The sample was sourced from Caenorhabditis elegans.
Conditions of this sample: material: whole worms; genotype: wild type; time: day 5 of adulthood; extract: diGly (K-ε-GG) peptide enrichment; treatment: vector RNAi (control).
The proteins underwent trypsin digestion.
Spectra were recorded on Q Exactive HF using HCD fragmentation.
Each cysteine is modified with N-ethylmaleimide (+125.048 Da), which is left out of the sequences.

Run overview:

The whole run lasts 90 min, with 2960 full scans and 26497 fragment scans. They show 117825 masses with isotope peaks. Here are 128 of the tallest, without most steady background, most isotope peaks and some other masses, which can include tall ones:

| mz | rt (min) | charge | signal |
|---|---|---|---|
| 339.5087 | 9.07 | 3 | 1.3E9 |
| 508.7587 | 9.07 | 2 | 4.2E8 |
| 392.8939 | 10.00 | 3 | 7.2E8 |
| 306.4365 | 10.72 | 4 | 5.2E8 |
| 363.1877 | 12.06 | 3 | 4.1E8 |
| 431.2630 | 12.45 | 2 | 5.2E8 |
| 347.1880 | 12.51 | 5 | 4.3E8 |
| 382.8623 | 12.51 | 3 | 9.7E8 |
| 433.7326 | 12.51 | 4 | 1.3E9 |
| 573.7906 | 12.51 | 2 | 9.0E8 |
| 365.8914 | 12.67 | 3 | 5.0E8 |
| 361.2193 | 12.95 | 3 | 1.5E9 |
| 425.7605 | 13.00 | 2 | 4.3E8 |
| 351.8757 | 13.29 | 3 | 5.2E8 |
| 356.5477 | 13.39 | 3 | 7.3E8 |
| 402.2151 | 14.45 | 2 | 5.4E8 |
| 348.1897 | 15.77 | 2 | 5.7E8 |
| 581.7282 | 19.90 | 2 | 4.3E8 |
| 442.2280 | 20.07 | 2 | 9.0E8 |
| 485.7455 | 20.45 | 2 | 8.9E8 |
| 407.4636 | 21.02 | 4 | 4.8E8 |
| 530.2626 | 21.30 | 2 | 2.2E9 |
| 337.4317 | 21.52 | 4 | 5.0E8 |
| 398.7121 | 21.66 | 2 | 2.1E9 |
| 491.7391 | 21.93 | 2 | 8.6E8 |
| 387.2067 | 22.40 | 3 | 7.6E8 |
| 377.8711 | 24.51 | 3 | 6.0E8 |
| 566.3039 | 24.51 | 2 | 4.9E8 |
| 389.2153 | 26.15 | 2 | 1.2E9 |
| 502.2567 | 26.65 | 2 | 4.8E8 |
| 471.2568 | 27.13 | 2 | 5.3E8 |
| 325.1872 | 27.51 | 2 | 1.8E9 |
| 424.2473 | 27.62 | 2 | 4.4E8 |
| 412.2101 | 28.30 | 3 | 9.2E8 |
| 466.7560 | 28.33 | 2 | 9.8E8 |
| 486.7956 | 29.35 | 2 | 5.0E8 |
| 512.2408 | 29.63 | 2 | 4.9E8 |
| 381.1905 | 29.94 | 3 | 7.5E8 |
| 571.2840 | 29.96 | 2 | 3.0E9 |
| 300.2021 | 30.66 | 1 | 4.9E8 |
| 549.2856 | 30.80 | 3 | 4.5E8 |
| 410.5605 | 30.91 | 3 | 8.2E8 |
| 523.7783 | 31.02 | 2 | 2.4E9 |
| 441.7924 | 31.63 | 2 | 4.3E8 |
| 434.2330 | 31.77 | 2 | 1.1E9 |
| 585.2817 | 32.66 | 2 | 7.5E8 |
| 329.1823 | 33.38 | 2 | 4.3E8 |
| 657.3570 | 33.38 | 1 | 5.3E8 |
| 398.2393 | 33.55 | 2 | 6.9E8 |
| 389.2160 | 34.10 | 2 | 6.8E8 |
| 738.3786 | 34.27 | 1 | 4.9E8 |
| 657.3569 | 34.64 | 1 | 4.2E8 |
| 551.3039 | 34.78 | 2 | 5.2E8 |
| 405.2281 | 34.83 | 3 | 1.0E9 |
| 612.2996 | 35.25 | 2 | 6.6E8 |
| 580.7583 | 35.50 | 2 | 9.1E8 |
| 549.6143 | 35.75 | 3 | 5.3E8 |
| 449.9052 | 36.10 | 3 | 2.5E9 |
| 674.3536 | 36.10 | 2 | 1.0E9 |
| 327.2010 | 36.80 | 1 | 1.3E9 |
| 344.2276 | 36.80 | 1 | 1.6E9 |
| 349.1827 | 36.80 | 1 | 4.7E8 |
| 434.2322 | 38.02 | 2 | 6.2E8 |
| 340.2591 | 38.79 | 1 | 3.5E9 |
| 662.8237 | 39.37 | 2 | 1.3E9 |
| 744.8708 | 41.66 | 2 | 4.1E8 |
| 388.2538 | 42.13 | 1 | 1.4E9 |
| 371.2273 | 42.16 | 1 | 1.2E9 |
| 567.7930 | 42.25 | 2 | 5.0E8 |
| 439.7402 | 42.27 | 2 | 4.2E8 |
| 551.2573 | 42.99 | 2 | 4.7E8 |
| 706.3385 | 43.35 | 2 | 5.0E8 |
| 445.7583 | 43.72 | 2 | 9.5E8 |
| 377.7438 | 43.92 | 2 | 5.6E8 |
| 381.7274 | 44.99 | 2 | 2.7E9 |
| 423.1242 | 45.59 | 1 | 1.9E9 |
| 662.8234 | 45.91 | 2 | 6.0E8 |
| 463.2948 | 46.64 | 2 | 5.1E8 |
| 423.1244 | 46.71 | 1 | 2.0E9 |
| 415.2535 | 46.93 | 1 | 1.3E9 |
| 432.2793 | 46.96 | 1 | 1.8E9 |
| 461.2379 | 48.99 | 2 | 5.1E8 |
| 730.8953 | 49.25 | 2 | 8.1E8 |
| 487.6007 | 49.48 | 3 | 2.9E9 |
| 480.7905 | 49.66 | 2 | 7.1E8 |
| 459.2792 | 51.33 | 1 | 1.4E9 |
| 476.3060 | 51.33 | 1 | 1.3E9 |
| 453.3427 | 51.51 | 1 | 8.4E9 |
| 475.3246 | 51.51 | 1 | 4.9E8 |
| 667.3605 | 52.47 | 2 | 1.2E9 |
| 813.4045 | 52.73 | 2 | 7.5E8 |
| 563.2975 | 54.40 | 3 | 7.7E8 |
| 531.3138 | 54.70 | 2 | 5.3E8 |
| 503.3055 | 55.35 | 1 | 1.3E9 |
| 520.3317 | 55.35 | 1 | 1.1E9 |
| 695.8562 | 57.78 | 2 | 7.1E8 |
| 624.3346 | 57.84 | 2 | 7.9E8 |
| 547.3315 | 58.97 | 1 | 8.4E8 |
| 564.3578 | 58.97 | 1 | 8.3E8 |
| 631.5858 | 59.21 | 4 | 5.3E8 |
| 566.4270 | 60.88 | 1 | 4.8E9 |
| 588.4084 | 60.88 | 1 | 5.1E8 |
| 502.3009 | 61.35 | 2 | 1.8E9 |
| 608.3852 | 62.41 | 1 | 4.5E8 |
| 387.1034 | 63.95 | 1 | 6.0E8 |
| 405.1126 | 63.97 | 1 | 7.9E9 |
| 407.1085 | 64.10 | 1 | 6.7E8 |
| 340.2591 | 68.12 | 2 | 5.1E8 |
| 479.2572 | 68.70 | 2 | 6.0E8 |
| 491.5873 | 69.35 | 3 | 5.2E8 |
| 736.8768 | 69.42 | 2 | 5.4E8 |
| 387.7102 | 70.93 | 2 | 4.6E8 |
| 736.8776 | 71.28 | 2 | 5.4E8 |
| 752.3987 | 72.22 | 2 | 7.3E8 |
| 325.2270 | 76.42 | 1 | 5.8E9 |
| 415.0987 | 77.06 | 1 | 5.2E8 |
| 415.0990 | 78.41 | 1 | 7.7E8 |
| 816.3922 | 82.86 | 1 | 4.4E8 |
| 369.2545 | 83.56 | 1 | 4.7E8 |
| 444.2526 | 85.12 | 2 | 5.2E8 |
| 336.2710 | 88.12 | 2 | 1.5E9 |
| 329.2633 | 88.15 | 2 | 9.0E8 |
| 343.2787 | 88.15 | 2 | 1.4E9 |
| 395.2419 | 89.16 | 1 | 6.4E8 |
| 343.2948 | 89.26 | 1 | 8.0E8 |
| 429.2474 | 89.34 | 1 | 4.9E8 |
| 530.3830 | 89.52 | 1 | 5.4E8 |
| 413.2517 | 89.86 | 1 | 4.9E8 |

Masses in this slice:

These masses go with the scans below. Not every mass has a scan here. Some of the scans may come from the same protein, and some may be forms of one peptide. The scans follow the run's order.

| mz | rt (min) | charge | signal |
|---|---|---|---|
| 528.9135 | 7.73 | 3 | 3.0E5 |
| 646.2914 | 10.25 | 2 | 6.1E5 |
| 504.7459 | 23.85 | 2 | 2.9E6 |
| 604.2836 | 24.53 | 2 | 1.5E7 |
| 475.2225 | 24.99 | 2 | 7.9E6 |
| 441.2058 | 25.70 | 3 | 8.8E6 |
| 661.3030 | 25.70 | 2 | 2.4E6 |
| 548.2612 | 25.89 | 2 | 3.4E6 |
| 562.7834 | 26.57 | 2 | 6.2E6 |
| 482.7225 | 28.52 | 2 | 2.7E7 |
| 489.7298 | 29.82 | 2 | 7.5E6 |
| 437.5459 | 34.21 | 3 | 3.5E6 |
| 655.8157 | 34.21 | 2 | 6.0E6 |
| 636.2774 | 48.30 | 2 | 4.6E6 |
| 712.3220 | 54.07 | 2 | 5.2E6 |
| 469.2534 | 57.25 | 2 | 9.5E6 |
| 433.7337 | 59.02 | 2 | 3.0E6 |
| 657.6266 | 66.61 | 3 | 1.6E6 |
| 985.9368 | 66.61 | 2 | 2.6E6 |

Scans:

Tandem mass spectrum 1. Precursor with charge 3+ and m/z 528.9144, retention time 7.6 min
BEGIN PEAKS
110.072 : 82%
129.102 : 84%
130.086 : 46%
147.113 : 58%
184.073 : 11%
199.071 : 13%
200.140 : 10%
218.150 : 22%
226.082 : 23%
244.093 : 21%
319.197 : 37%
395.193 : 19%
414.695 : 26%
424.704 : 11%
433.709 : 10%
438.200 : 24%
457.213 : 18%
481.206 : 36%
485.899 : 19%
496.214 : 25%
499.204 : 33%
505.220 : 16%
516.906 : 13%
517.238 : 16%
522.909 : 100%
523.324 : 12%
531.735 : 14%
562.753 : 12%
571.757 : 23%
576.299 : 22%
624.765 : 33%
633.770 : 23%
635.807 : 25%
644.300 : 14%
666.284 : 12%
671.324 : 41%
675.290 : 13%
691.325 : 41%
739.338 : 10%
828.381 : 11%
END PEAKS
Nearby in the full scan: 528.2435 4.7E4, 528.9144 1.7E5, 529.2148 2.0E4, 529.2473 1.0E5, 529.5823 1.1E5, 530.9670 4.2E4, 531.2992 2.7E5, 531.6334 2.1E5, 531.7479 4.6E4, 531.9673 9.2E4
Best match: ENAKENAHDAADTAK 0.99
From: Plant Late Embryo Abundant (LEA) related (lea-1, H2FLL1)
Assigned peaks: 110.072 (immonium H), 129.102 (y1-H2O), 130.086 (y1-NH3), 147.113 (y1), 200.140 (y2-H2O), 218.150 (y2), 226.082 (b2-H2O), 244.093 (b2), 319.197 (y3), 414.695 (y8^2+), 485.899 (y14^3+), 496.214 (b9-H2O^2+), 505.220 (b9^2+), 522.909 (precursor-H2O^3+), 531.735 (b10-H2O^2+), 562.753 (y11-H2O^2+), 571.757 (y11^2+), 576.299 (y6), 624.765 (b12-H2O^2+), 633.770 (b12^2+), 635.807 (y12^2+), 671.324 (y13^2+), 675.290 (b13-H2O^2+), 691.325 (y7), 739.338 (b7-H2O), 828.381 (y8)

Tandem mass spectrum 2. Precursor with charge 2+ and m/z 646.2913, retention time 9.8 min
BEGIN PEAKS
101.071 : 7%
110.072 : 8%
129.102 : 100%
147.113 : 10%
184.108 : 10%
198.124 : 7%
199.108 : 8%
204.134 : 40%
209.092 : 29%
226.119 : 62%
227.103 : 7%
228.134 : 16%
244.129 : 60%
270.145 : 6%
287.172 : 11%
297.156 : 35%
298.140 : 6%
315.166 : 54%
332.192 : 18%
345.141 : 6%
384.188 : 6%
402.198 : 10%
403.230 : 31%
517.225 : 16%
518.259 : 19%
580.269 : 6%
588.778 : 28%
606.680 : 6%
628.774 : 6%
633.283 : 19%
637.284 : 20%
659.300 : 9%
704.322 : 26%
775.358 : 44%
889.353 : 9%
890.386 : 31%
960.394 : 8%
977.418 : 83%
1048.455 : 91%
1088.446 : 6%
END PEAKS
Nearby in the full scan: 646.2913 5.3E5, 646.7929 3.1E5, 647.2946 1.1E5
Best match: DKASDAADDAQGK 0.99
From: Plant Late Embryo Abundant (LEA) related (lea-1, H2FLL1)
Assigned peaks: 101.071 (immonium Q), 129.102 (y1-H2O), 147.113 (y1), 204.134 (y2), 226.119 (b2-H2O), 227.103 (b2-NH3), 244.129 (b2), 287.172 (a3), 297.156 (b3-H2O), 298.140 (b3-NH3), 315.166 (b3), 332.192 (y3), 345.141 (int(ASDA)), 384.188 (b4-H2O), 402.198 (b4), 403.230 (y4), 517.225 (b5), 518.259 (y5), 580.269 (y12-NH3^2+), 588.778 (y12^2+), 633.283 (y6), 637.284 (precursor-H2O^2+), 659.300 (b7), 704.322 (y7), 775.358 (y8), 889.353 (b9), 890.386 (y9), 960.394 (b10), 977.418 (y10), 1048.455 (y11), 1088.446 (b11)

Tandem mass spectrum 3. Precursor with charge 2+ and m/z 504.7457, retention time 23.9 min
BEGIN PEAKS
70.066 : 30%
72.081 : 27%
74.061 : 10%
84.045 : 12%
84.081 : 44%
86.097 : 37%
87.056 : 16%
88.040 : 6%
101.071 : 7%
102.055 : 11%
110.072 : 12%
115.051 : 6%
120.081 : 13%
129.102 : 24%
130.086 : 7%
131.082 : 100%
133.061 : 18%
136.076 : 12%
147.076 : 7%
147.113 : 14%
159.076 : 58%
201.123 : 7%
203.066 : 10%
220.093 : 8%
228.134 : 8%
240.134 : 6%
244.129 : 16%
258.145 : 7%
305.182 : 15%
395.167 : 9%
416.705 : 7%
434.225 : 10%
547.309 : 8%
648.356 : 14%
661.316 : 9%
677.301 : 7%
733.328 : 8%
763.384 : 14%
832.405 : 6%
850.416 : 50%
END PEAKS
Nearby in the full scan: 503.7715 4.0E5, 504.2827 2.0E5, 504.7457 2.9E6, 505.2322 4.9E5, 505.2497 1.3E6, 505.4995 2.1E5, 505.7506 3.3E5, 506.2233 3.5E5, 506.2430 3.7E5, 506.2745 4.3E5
Best match: SASDTLESAK 0.99
From: Plant Late Embryo Abundant (LEA) related (lea-1, H2FLL1)
Assigned peaks: 74.061 (immonium T), 84.045 (immonium E-H2O), 84.081 (immonium K-NH3), 86.097 (immonium L/I), 88.040 (immonium D), 102.055 (immonium E), 129.102 (y1-H2O), 130.086 (y1-NH3), 131.082 (a2), 147.113 (y1), 159.076 (b2), 201.123 (y2-NH3), 203.066 (int(SD)), 305.182 (y3), 416.705 (y8-H2O^2+), 434.225 (y4), 547.309 (y5), 648.356 (y6), 763.384 (y7), 832.405 (y8-H2O), 850.416 (y8)

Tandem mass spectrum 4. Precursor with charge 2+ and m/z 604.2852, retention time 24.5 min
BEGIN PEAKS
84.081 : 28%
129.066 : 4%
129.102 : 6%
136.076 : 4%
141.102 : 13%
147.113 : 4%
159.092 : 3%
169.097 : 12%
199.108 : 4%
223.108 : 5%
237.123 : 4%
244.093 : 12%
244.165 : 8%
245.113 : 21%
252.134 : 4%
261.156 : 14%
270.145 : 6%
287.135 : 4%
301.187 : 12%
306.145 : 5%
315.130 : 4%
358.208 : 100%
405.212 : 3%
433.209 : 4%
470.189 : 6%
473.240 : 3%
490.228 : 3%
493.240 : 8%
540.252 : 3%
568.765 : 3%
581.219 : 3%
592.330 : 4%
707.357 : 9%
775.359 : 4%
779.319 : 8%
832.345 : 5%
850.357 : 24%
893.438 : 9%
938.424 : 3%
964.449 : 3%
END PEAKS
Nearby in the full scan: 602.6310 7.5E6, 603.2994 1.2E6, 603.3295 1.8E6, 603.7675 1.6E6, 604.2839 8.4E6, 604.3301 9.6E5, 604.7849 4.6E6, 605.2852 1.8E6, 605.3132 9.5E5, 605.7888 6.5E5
Best match: AGDAWDTTKDK 0.99
From: Plant Late Embryo Abundant (LEA) related (lea-1, H2FLL1)
Assigned peaks: 84.081 (immonium K-NH3), 129.066 (b2), 129.102 (y1-H2O), 147.113 (y1), 159.092 (immonium W), 244.093 (b3), 245.113 (y2-NH3), 287.135 (a4), 315.130 (b4), 540.252 (y9^2+), 568.765 (y10^2+), 592.330 (y5), 707.357 (y6), 893.438 (y7)

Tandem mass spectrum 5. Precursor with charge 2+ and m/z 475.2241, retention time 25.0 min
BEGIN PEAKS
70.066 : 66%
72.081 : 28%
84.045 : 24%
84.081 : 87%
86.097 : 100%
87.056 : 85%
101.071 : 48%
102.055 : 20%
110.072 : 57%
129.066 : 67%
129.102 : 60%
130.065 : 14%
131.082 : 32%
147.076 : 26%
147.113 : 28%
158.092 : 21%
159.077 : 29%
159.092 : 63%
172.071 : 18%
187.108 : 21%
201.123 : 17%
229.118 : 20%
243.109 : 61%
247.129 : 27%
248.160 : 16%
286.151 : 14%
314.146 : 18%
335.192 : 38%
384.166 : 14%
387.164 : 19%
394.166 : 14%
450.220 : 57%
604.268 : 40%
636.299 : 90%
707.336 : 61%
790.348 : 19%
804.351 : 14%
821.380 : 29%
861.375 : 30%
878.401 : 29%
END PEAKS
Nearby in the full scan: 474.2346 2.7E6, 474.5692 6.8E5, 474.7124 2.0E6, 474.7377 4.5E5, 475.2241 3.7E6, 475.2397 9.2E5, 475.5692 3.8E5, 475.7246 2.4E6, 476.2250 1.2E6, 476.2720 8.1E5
Best match: AGNAWDSTK 0.99
From: Plant Late Embryo Abundant (LEA) related (lea-1, H2FLL1)
Assigned peaks: 84.081 (immonium K-NH3), 87.056 (immonium N), 101.071 (a2), 129.066 (b2), 129.102 (y1-H2O), 147.113 (y1), 159.092 (immonium W), 172.071 (int(GN)), 243.109 (b3), 248.160 (y2), 286.151 (a4), 314.146 (b4), 335.192 (y3), 450.220 (y4), 636.299 (y5), 707.336 (y6), 804.351 (y7-NH3), 821.380 (y7), 861.375 (y8-NH3), 878.401 (y8)

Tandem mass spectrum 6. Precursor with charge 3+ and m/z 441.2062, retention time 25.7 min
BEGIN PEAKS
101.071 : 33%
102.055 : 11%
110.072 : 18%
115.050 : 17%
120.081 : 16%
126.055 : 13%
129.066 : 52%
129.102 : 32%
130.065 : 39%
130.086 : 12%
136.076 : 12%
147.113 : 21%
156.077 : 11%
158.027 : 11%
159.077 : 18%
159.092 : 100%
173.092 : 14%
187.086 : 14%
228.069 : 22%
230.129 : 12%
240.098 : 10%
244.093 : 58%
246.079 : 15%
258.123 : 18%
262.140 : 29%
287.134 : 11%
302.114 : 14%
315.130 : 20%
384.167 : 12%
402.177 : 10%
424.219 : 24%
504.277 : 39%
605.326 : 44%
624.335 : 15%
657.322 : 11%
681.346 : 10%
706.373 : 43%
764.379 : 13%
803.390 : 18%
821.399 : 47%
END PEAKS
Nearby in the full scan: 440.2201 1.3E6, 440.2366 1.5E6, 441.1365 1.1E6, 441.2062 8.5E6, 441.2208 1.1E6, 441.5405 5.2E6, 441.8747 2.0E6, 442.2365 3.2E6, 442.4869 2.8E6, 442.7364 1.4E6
Relative to scan 4, the neutral mass is about 114.04 Da heavier. Shared peaks include that scan's b2, b3, b4 and y1. Moved by the same mass: scan 4's y5 to 706.373, y6 to 821.399.
Best match: AGDAWDTTK[+114.0429]DK 0.99
From: Plant Late Embryo Abundant (LEA) related (lea-1, H2FLL1)
Assigned peaks: 101.071 (a2), 129.066 (b2), 129.102 (y1-H2O), 130.086 (y1-NH3), 147.113 (y1), 159.092 (immonium W), 230.129 (int(AW-CO)), 244.093 (b3), 258.123 (int(AW)), 262.140 (y2), 287.134 (a4), 302.114 (int(WD)), 315.130 (b4), 504.277 (y3), 605.326 (y4), 706.373 (y5), 803.390 (y6-H2O), 821.399 (y6)

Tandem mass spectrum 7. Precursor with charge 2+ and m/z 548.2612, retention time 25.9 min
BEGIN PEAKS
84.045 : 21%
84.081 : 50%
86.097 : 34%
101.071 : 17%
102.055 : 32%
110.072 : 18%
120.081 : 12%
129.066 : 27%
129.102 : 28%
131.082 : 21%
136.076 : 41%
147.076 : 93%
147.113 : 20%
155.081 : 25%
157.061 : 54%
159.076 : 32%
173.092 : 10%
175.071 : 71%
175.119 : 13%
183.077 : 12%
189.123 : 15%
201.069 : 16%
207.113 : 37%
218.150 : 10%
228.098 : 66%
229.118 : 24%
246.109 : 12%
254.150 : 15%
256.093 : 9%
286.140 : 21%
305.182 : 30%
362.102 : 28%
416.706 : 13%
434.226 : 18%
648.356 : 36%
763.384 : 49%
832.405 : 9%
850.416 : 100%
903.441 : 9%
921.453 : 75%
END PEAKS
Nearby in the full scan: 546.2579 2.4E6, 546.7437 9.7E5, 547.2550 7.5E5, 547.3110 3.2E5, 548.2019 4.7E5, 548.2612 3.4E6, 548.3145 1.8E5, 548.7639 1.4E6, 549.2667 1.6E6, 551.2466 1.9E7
Compared with scan 3, this peptide measures about 87.03 Da heavier. Recurring here: that scan's y1, y3, y4, y6, y7 and y8. Shifted by that mass: scan 3's b2 to 246.109 (b3 here).
Best match: SSASDTLESAK 0.99
From: Plant Late Embryo Abundant (LEA) related (lea-1, H2FLL1)
Assigned peaks: 84.045 (immonium E-H2O), 84.081 (immonium K-NH3), 86.097 (immonium L/I), 102.055 (immonium E), 129.102 (y1-H2O), 131.082 (int(SA-CO)), 147.076 (a2), 147.113 (y1), 157.061 (b2-H2O), 159.076 (int(SA)), 175.071 (b2), 218.150 (y2), 228.098 (b3-H2O), 246.109 (b3), 305.182 (y3), 416.706 (y8-H2O^2+), 434.226 (y4), 648.356 (y6), 763.384 (y7), 832.405 (y8-H2O), 850.416 (y8), 903.441 (y9-H2O), 921.453 (y9)

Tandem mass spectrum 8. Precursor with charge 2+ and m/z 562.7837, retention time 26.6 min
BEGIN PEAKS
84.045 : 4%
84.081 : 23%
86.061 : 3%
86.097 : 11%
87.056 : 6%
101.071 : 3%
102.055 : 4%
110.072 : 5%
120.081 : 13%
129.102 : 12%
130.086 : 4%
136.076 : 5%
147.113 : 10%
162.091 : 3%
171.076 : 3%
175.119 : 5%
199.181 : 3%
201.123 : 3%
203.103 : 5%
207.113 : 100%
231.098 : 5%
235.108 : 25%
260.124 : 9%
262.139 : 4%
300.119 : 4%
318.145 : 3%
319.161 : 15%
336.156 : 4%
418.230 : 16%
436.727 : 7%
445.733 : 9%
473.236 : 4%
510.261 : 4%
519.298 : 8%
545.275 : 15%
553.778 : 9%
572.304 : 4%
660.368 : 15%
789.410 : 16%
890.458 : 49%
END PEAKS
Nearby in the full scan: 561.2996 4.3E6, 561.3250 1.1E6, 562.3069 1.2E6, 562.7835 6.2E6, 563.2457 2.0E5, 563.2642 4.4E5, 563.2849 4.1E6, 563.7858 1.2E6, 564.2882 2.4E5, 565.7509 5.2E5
Best match: SFTEK[+114.0429]VGDK 0.99
From: Plant Late Embryo Abundant (LEA) related (lea-1, H2FLL1)
Assigned peaks: 84.045 (immonium E-H2O), 84.081 (immonium K-NH3), 102.055 (immonium E), 120.081 (immonium F), 129.102 (y1-H2O), 130.086 (y1-NH3), 147.113 (y1), 203.103 (int(TE-CO)), 207.113 (a2), 231.098 (int(TE)), 235.108 (b2), 262.139 (y2), 318.145 (b3-H2O), 319.161 (y3), 336.156 (b3), 418.230 (y4), 436.727 (y7-H2O^2+), 445.733 (y7^2+), 473.236 (int(TEK[+114.0429])), 510.261 (y8-H2O^2+), 553.778 (precursor-H2O^2+), 572.304 (int(TEK[+114.0429]V)), 660.368 (y5), 789.410 (y6), 890.458 (y7)

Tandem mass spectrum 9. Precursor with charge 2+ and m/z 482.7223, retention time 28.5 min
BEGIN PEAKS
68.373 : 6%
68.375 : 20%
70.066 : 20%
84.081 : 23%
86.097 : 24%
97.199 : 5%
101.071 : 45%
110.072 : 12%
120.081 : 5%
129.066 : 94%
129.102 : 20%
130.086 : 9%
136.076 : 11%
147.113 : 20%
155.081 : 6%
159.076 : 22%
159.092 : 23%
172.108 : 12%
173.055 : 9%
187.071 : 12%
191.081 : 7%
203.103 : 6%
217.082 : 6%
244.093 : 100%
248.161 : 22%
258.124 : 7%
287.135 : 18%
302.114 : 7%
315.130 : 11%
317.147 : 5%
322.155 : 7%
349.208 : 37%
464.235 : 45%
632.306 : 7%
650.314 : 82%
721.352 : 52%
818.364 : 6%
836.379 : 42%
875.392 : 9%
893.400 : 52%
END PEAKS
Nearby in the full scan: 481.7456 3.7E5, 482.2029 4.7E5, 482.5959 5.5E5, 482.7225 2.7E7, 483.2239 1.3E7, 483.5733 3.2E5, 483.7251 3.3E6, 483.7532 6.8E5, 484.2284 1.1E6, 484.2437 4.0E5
Against scan 4, this peptide measures about 243.13 Da lighter. Shared peaks include that scan's b2, b3, b4 and y1. Moved by the same mass: scan 4's y5 to 349.208 (y3 here), y6 to 464.235 (y4 here), y7 to 650.314 (y5 here).
Best match: AGDAWDTTK 0.99
From: Plant Late Embryo Abundant (LEA) related (lea-1, H2FLL1)
Assigned peaks: 84.081 (immonium K-NH3), 101.071 (a2), 129.066 (b2), 129.102 (y1-H2O), 130.086 (y1-NH3), 147.113 (y1), 159.076 (int(DA-CO)), 159.092 (immonium W), 173.055 (int(GD)), 187.071 (int(DA)), 203.103 (int(TT)), 217.082 (int(DT)), 244.093 (b3), 248.161 (y2), 258.124 (int(AW)), 287.135 (a4), 302.114 (int(WD)), 315.130 (b4), 317.147 (y5-NH3^2+), 349.208 (y3), 464.235 (y4), 632.306 (y5-H2O), 650.314 (y5), 721.352 (y6), 818.364 (y7-H2O), 836.379 (y7), 875.392 (y8-H2O), 893.400 (y8)

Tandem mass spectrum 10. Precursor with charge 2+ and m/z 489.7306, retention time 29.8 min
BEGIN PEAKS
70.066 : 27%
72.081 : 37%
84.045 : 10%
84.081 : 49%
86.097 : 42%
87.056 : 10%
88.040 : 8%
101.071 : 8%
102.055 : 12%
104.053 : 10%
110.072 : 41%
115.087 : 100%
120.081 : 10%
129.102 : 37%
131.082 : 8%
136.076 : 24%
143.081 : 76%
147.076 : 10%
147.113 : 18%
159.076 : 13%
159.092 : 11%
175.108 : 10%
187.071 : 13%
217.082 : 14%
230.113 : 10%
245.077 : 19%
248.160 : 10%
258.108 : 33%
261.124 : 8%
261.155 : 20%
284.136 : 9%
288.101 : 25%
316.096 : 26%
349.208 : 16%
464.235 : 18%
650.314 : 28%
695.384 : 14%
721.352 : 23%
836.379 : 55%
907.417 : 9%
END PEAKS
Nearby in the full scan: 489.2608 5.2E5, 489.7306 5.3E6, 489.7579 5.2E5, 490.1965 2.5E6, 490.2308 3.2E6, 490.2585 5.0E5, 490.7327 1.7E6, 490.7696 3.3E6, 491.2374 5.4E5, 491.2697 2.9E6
Best match: AADAWDTTK 0.99
From: Plant Late Embryo Abundant (LEA) related (lea-1, H2FLL1)
Assigned peaks: 84.081 (immonium K-NH3), 88.040 (immonium D), 115.087 (a2), 129.102 (y1-H2O), 143.081 (b2), 147.113 (y1), 159.076 (int(AD-CO)), 159.092 (immonium W), 187.071 (int(AD)), 217.082 (int(DT)), 230.113 (a3), 248.160 (y2), 258.108 (b3), 349.208 (y3), 464.235 (y4), 650.314 (y5), 721.352 (y6), 836.379 (y7), 907.417 (y8)

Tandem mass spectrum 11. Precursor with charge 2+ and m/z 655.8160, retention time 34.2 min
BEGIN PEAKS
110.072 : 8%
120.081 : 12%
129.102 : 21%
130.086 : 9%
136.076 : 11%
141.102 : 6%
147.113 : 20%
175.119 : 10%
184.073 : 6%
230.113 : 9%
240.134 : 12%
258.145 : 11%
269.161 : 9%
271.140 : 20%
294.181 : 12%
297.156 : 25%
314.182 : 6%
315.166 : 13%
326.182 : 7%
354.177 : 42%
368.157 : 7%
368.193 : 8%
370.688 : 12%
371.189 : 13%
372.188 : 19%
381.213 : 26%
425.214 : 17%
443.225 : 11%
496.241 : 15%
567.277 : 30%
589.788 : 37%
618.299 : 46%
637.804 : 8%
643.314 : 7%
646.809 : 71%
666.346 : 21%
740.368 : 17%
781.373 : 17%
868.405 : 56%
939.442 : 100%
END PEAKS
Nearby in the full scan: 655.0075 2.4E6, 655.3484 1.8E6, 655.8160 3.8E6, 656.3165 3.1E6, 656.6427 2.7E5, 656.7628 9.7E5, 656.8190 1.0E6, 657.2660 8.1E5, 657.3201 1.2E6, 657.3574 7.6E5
Best match: EK[+114.0429]ASDVADSFK 0.99
From: Plant Late Embryo Abundant (LEA) related (lea-1, H2FLL1)
Assigned peaks: 120.081 (immonium F), 129.102 (y1-H2O), 130.086 (y1-NH3), 147.113 (y1), 294.181 (y2), 314.182 (int(K[+114.0429]A)), 354.177 (b2-H2O), 372.188 (b2), 381.213 (y3), 425.214 (b3-H2O), 443.225 (b3), 496.241 (y4), 567.277 (y5), 646.809 (precursor-H2O^2+), 666.346 (y6), 781.373 (y7), 868.405 (y8), 939.442 (y9)

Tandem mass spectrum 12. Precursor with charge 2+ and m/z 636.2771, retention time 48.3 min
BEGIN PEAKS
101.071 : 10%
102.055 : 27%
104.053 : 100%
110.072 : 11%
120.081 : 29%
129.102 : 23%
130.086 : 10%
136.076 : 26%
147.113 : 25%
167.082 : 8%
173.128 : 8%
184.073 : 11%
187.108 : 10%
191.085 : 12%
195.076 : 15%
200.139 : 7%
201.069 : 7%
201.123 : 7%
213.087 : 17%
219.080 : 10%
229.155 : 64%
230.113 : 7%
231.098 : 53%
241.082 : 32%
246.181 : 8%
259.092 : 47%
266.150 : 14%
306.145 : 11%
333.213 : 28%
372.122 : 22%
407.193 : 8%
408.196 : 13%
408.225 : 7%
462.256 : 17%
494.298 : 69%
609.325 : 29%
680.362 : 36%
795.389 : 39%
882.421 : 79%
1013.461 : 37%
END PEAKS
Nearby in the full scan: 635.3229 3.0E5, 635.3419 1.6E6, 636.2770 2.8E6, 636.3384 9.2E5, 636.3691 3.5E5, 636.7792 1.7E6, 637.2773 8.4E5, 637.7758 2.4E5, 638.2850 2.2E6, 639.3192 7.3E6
Best match: EEMSDAFESVK 0.99
From: Plant Late Embryo Abundant (LEA) related (lea-1, H2FLL1)
Assigned peaks: 102.055 (a1), 104.053 (immonium M), 120.081 (immonium F), 129.102 (y1-H2O), 130.086 (y1-NH3), 147.113 (y1), 187.108 (int(SV)), 191.085 (int(MS-CO)), 201.069 (int(MS-H2O)), 219.080 (int(MS)), 229.155 (y2-NH3), 231.098 (a2), 241.082 (b2-H2O), 246.181 (y2), 259.092 (b2), 333.213 (y3), 372.122 (b3-H2O), 462.256 (y4), 609.325 (y5), 680.362 (y6), 795.389 (y7), 882.421 (y8), 1013.461 (y9)

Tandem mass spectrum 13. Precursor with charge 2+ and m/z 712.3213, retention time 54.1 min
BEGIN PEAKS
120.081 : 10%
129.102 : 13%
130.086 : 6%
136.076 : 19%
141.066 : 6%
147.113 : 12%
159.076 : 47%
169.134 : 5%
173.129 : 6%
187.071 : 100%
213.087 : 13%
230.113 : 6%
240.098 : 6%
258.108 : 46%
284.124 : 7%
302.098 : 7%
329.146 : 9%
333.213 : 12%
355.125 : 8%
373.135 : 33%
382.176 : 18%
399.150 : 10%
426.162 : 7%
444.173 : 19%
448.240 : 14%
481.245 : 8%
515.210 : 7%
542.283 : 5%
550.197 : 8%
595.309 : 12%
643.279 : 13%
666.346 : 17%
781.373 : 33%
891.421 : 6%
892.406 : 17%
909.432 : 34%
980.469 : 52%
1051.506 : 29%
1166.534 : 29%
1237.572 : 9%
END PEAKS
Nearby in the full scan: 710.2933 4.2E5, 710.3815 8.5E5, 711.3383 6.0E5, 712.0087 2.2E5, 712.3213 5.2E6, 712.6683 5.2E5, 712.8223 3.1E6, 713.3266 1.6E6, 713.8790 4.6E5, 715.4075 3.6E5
Best match: DAADAAQDAFDSVK 0.99
From: Plant Late Embryo Abundant (LEA) related (lea-1, H2FLL1)
Assigned peaks: 120.081 (immonium F), 129.102 (y1-H2O), 130.086 (y1-NH3), 147.113 (y1), 159.076 (a2), 187.071 (b2), 230.113 (a3), 240.098 (b3-H2O), 258.108 (b3), 329.146 (int(AADA)), 333.213 (y3), 355.125 (b4-H2O), 373.135 (b4), 426.162 (b5-H2O), 444.173 (b5), 448.240 (y4), 515.210 (b6), 595.309 (y5), 666.346 (y6), 781.373 (y7), 891.421 (y8-H2O), 892.406 (y8-NH3), 909.432 (y8), 980.469 (y9), 1051.506 (y10), 1166.534 (y11), 1237.572 (y12)

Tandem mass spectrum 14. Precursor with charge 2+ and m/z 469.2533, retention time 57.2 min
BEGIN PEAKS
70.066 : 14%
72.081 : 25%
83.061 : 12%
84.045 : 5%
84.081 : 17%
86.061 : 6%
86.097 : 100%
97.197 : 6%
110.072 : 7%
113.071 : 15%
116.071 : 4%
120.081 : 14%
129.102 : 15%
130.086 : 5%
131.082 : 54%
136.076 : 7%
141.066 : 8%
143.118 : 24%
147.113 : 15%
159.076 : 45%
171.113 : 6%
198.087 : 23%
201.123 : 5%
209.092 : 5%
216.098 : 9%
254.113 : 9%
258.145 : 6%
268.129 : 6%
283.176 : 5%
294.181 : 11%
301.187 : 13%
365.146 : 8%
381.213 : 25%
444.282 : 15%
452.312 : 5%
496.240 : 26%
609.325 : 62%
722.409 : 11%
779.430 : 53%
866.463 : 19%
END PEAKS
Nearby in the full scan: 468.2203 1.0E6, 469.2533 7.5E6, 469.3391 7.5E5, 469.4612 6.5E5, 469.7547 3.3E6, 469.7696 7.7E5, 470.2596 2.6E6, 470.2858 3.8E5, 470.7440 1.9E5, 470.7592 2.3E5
Best match: ASGILDSFK 0.99
From: Plant Late Embryo Abundant (LEA) related (lea-1, H2FLL1)
Assigned peaks: 84.081 (immonium K-NH3), 86.097 (immonium L/I), 120.081 (immonium F), 129.102 (y1-H2O), 130.086 (y1-NH3), 131.082 (a2), 141.066 (b2-H2O), 143.118 (int(GI-CO)), 147.113 (y1), 159.076 (b2), 171.113 (int(GI)), 198.087 (b3-H2O), 216.098 (b3), 258.145 (int(SGI)), 294.181 (y2), 381.213 (y3), 496.240 (y4), 609.325 (y5), 722.409 (y6), 779.430 (y7), 866.463 (y8)

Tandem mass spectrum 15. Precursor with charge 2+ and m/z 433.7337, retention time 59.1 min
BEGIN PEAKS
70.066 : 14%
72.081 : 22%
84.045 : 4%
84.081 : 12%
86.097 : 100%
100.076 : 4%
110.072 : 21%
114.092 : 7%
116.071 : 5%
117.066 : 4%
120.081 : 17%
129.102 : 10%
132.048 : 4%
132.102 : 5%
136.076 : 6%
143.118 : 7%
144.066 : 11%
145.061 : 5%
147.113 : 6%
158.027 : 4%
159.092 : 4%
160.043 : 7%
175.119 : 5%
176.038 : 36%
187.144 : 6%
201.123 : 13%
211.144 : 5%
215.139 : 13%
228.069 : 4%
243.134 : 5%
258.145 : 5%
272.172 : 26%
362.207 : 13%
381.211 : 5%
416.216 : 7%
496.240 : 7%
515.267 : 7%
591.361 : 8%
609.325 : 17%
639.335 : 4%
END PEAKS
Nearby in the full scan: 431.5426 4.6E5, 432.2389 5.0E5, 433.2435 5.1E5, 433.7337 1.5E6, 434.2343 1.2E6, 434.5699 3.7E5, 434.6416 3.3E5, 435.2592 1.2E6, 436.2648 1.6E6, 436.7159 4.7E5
Compared with scan 14, the neutral mass is about 71.04 Da lighter. Shared peaks include that scan's y1, y3, y4 and y5. Shifted by that mass: that scan's b3 to 145.061 (b2 here).
Best match: SGILDSFK 0.80
From: Plant Late Embryo Abundant (LEA) related (lea-1, H2FLL1), if the peptide is right
Assigned peaks: 84.081 (immonium K-NH3), 86.097 (immonium L/I), 117.066 (a2), 120.081 (immonium F), 129.102 (y1-H2O), 145.061 (b2), 147.113 (y1), 258.145 (b3), 381.211 (y3), 496.240 (y4), 609.325 (y5)

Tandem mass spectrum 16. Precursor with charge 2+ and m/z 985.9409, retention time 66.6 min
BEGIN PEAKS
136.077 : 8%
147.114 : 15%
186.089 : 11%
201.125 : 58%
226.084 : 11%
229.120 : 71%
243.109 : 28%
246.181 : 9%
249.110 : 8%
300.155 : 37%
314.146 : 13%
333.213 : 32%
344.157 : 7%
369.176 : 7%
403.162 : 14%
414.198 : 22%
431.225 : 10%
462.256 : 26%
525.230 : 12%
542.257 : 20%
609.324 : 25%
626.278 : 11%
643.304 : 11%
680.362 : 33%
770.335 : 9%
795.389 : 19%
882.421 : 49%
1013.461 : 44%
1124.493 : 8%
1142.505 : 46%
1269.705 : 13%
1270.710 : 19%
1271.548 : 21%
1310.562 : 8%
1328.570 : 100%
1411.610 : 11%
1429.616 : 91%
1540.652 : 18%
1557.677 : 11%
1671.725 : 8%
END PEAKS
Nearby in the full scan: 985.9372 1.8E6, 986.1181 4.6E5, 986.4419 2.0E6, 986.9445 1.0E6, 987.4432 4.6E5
Relative to scan 12, this peptide measures about 699.33 Da heavier. The peaks in common include that scan's y2, y3, y4, y5, y6, y7, y8 and y9.
Best match: DLANQTGEEMSDAFESVK 0.99
From: Plant Late Embryo Abundant (LEA) related (lea-1, H2FLL1)
Assigned peaks: 147.114 (y1), 186.089 (int(AN)), 201.125 (a2), 229.120 (b2), 243.109 (int(NQ)), 246.181 (y2), 300.155 (b3), 314.146 (int(ANQ)), 333.213 (y3), 344.157 (int(NQT)), 414.198 (b4), 462.256 (y4), 525.230 (b5-NH3), 542.257 (b5), 609.324 (y5), 626.278 (b6-NH3), 643.304 (b6), 680.362 (y6), 770.335 (y14-H2O^2+), 795.389 (y7), 882.421 (y8), 1013.461 (y9), 1124.493 (y10-H2O), 1142.505 (y10), 1271.548 (y11), 1310.562 (y12-H2O), 1328.570 (y12), 1411.610 (y13-H2O), 1429.616 (y13), 1540.652 (y14-NH3), 1557.677 (y14), 1671.725 (y15)

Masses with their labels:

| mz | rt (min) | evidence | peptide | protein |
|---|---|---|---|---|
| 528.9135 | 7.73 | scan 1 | ENAKENAHDAADTAK | lea-1 |
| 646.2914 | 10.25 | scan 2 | DKASDAADDAQGK | lea-1 |
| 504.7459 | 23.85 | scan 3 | SASDTLESAK | lea-1 |
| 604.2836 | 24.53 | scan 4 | AGDAWDTTKDK | lea-1 |
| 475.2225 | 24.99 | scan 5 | AGNAWDSTK | lea-1 |
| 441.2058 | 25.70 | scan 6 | AGDAWDTTK[+114.0429]DK | lea-1 |
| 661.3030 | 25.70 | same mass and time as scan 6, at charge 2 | AGDAWDTTK[+114.0429]DK | lea-1 |
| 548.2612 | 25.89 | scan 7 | SSASDTLESAK | lea-1 |
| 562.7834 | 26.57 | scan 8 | SFTEK[+114.0429]VGDK | lea-1 |
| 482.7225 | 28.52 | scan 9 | AGDAWDTTK | lea-1 |
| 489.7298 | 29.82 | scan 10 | AADAWDTTK | lea-1 |
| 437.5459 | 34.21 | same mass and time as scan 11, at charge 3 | EK[+114.0429]ASDVADSFK | lea-1 |
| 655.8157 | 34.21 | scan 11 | EK[+114.0429]ASDVADSFK | lea-1 |
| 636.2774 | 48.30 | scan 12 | EEMSDAFESVK | lea-1 |
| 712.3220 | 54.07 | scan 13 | DAADAAQDAFDSVK | lea-1 |
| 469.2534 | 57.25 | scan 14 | ASGILDSFK | lea-1 |
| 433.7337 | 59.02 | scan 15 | SGILDSFK (uncertain) | lea-1, if the peptide is right |
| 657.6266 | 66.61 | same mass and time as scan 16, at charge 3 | DLANQTGEEMSDAFESVK | lea-1 |
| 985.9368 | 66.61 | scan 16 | DLANQTGEEMSDAFESVK | lea-1 |

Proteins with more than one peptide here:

- Scans 1, 2, 3, 4, 5, 6, 7, 8, 9, 10, 11, 12, 13, 14 and 16: 14 peptides of Plant Late Embryo Abundant (LEA) related (lea-1, H2FLL1). These scans cover residues 240-257, 265-279, 289-297, 342-350, 360-370, 424-434, 487-499, 602-610, 726-734, 808-818 and 823-836 of its 1397 residues. Scan 15 may belong here too.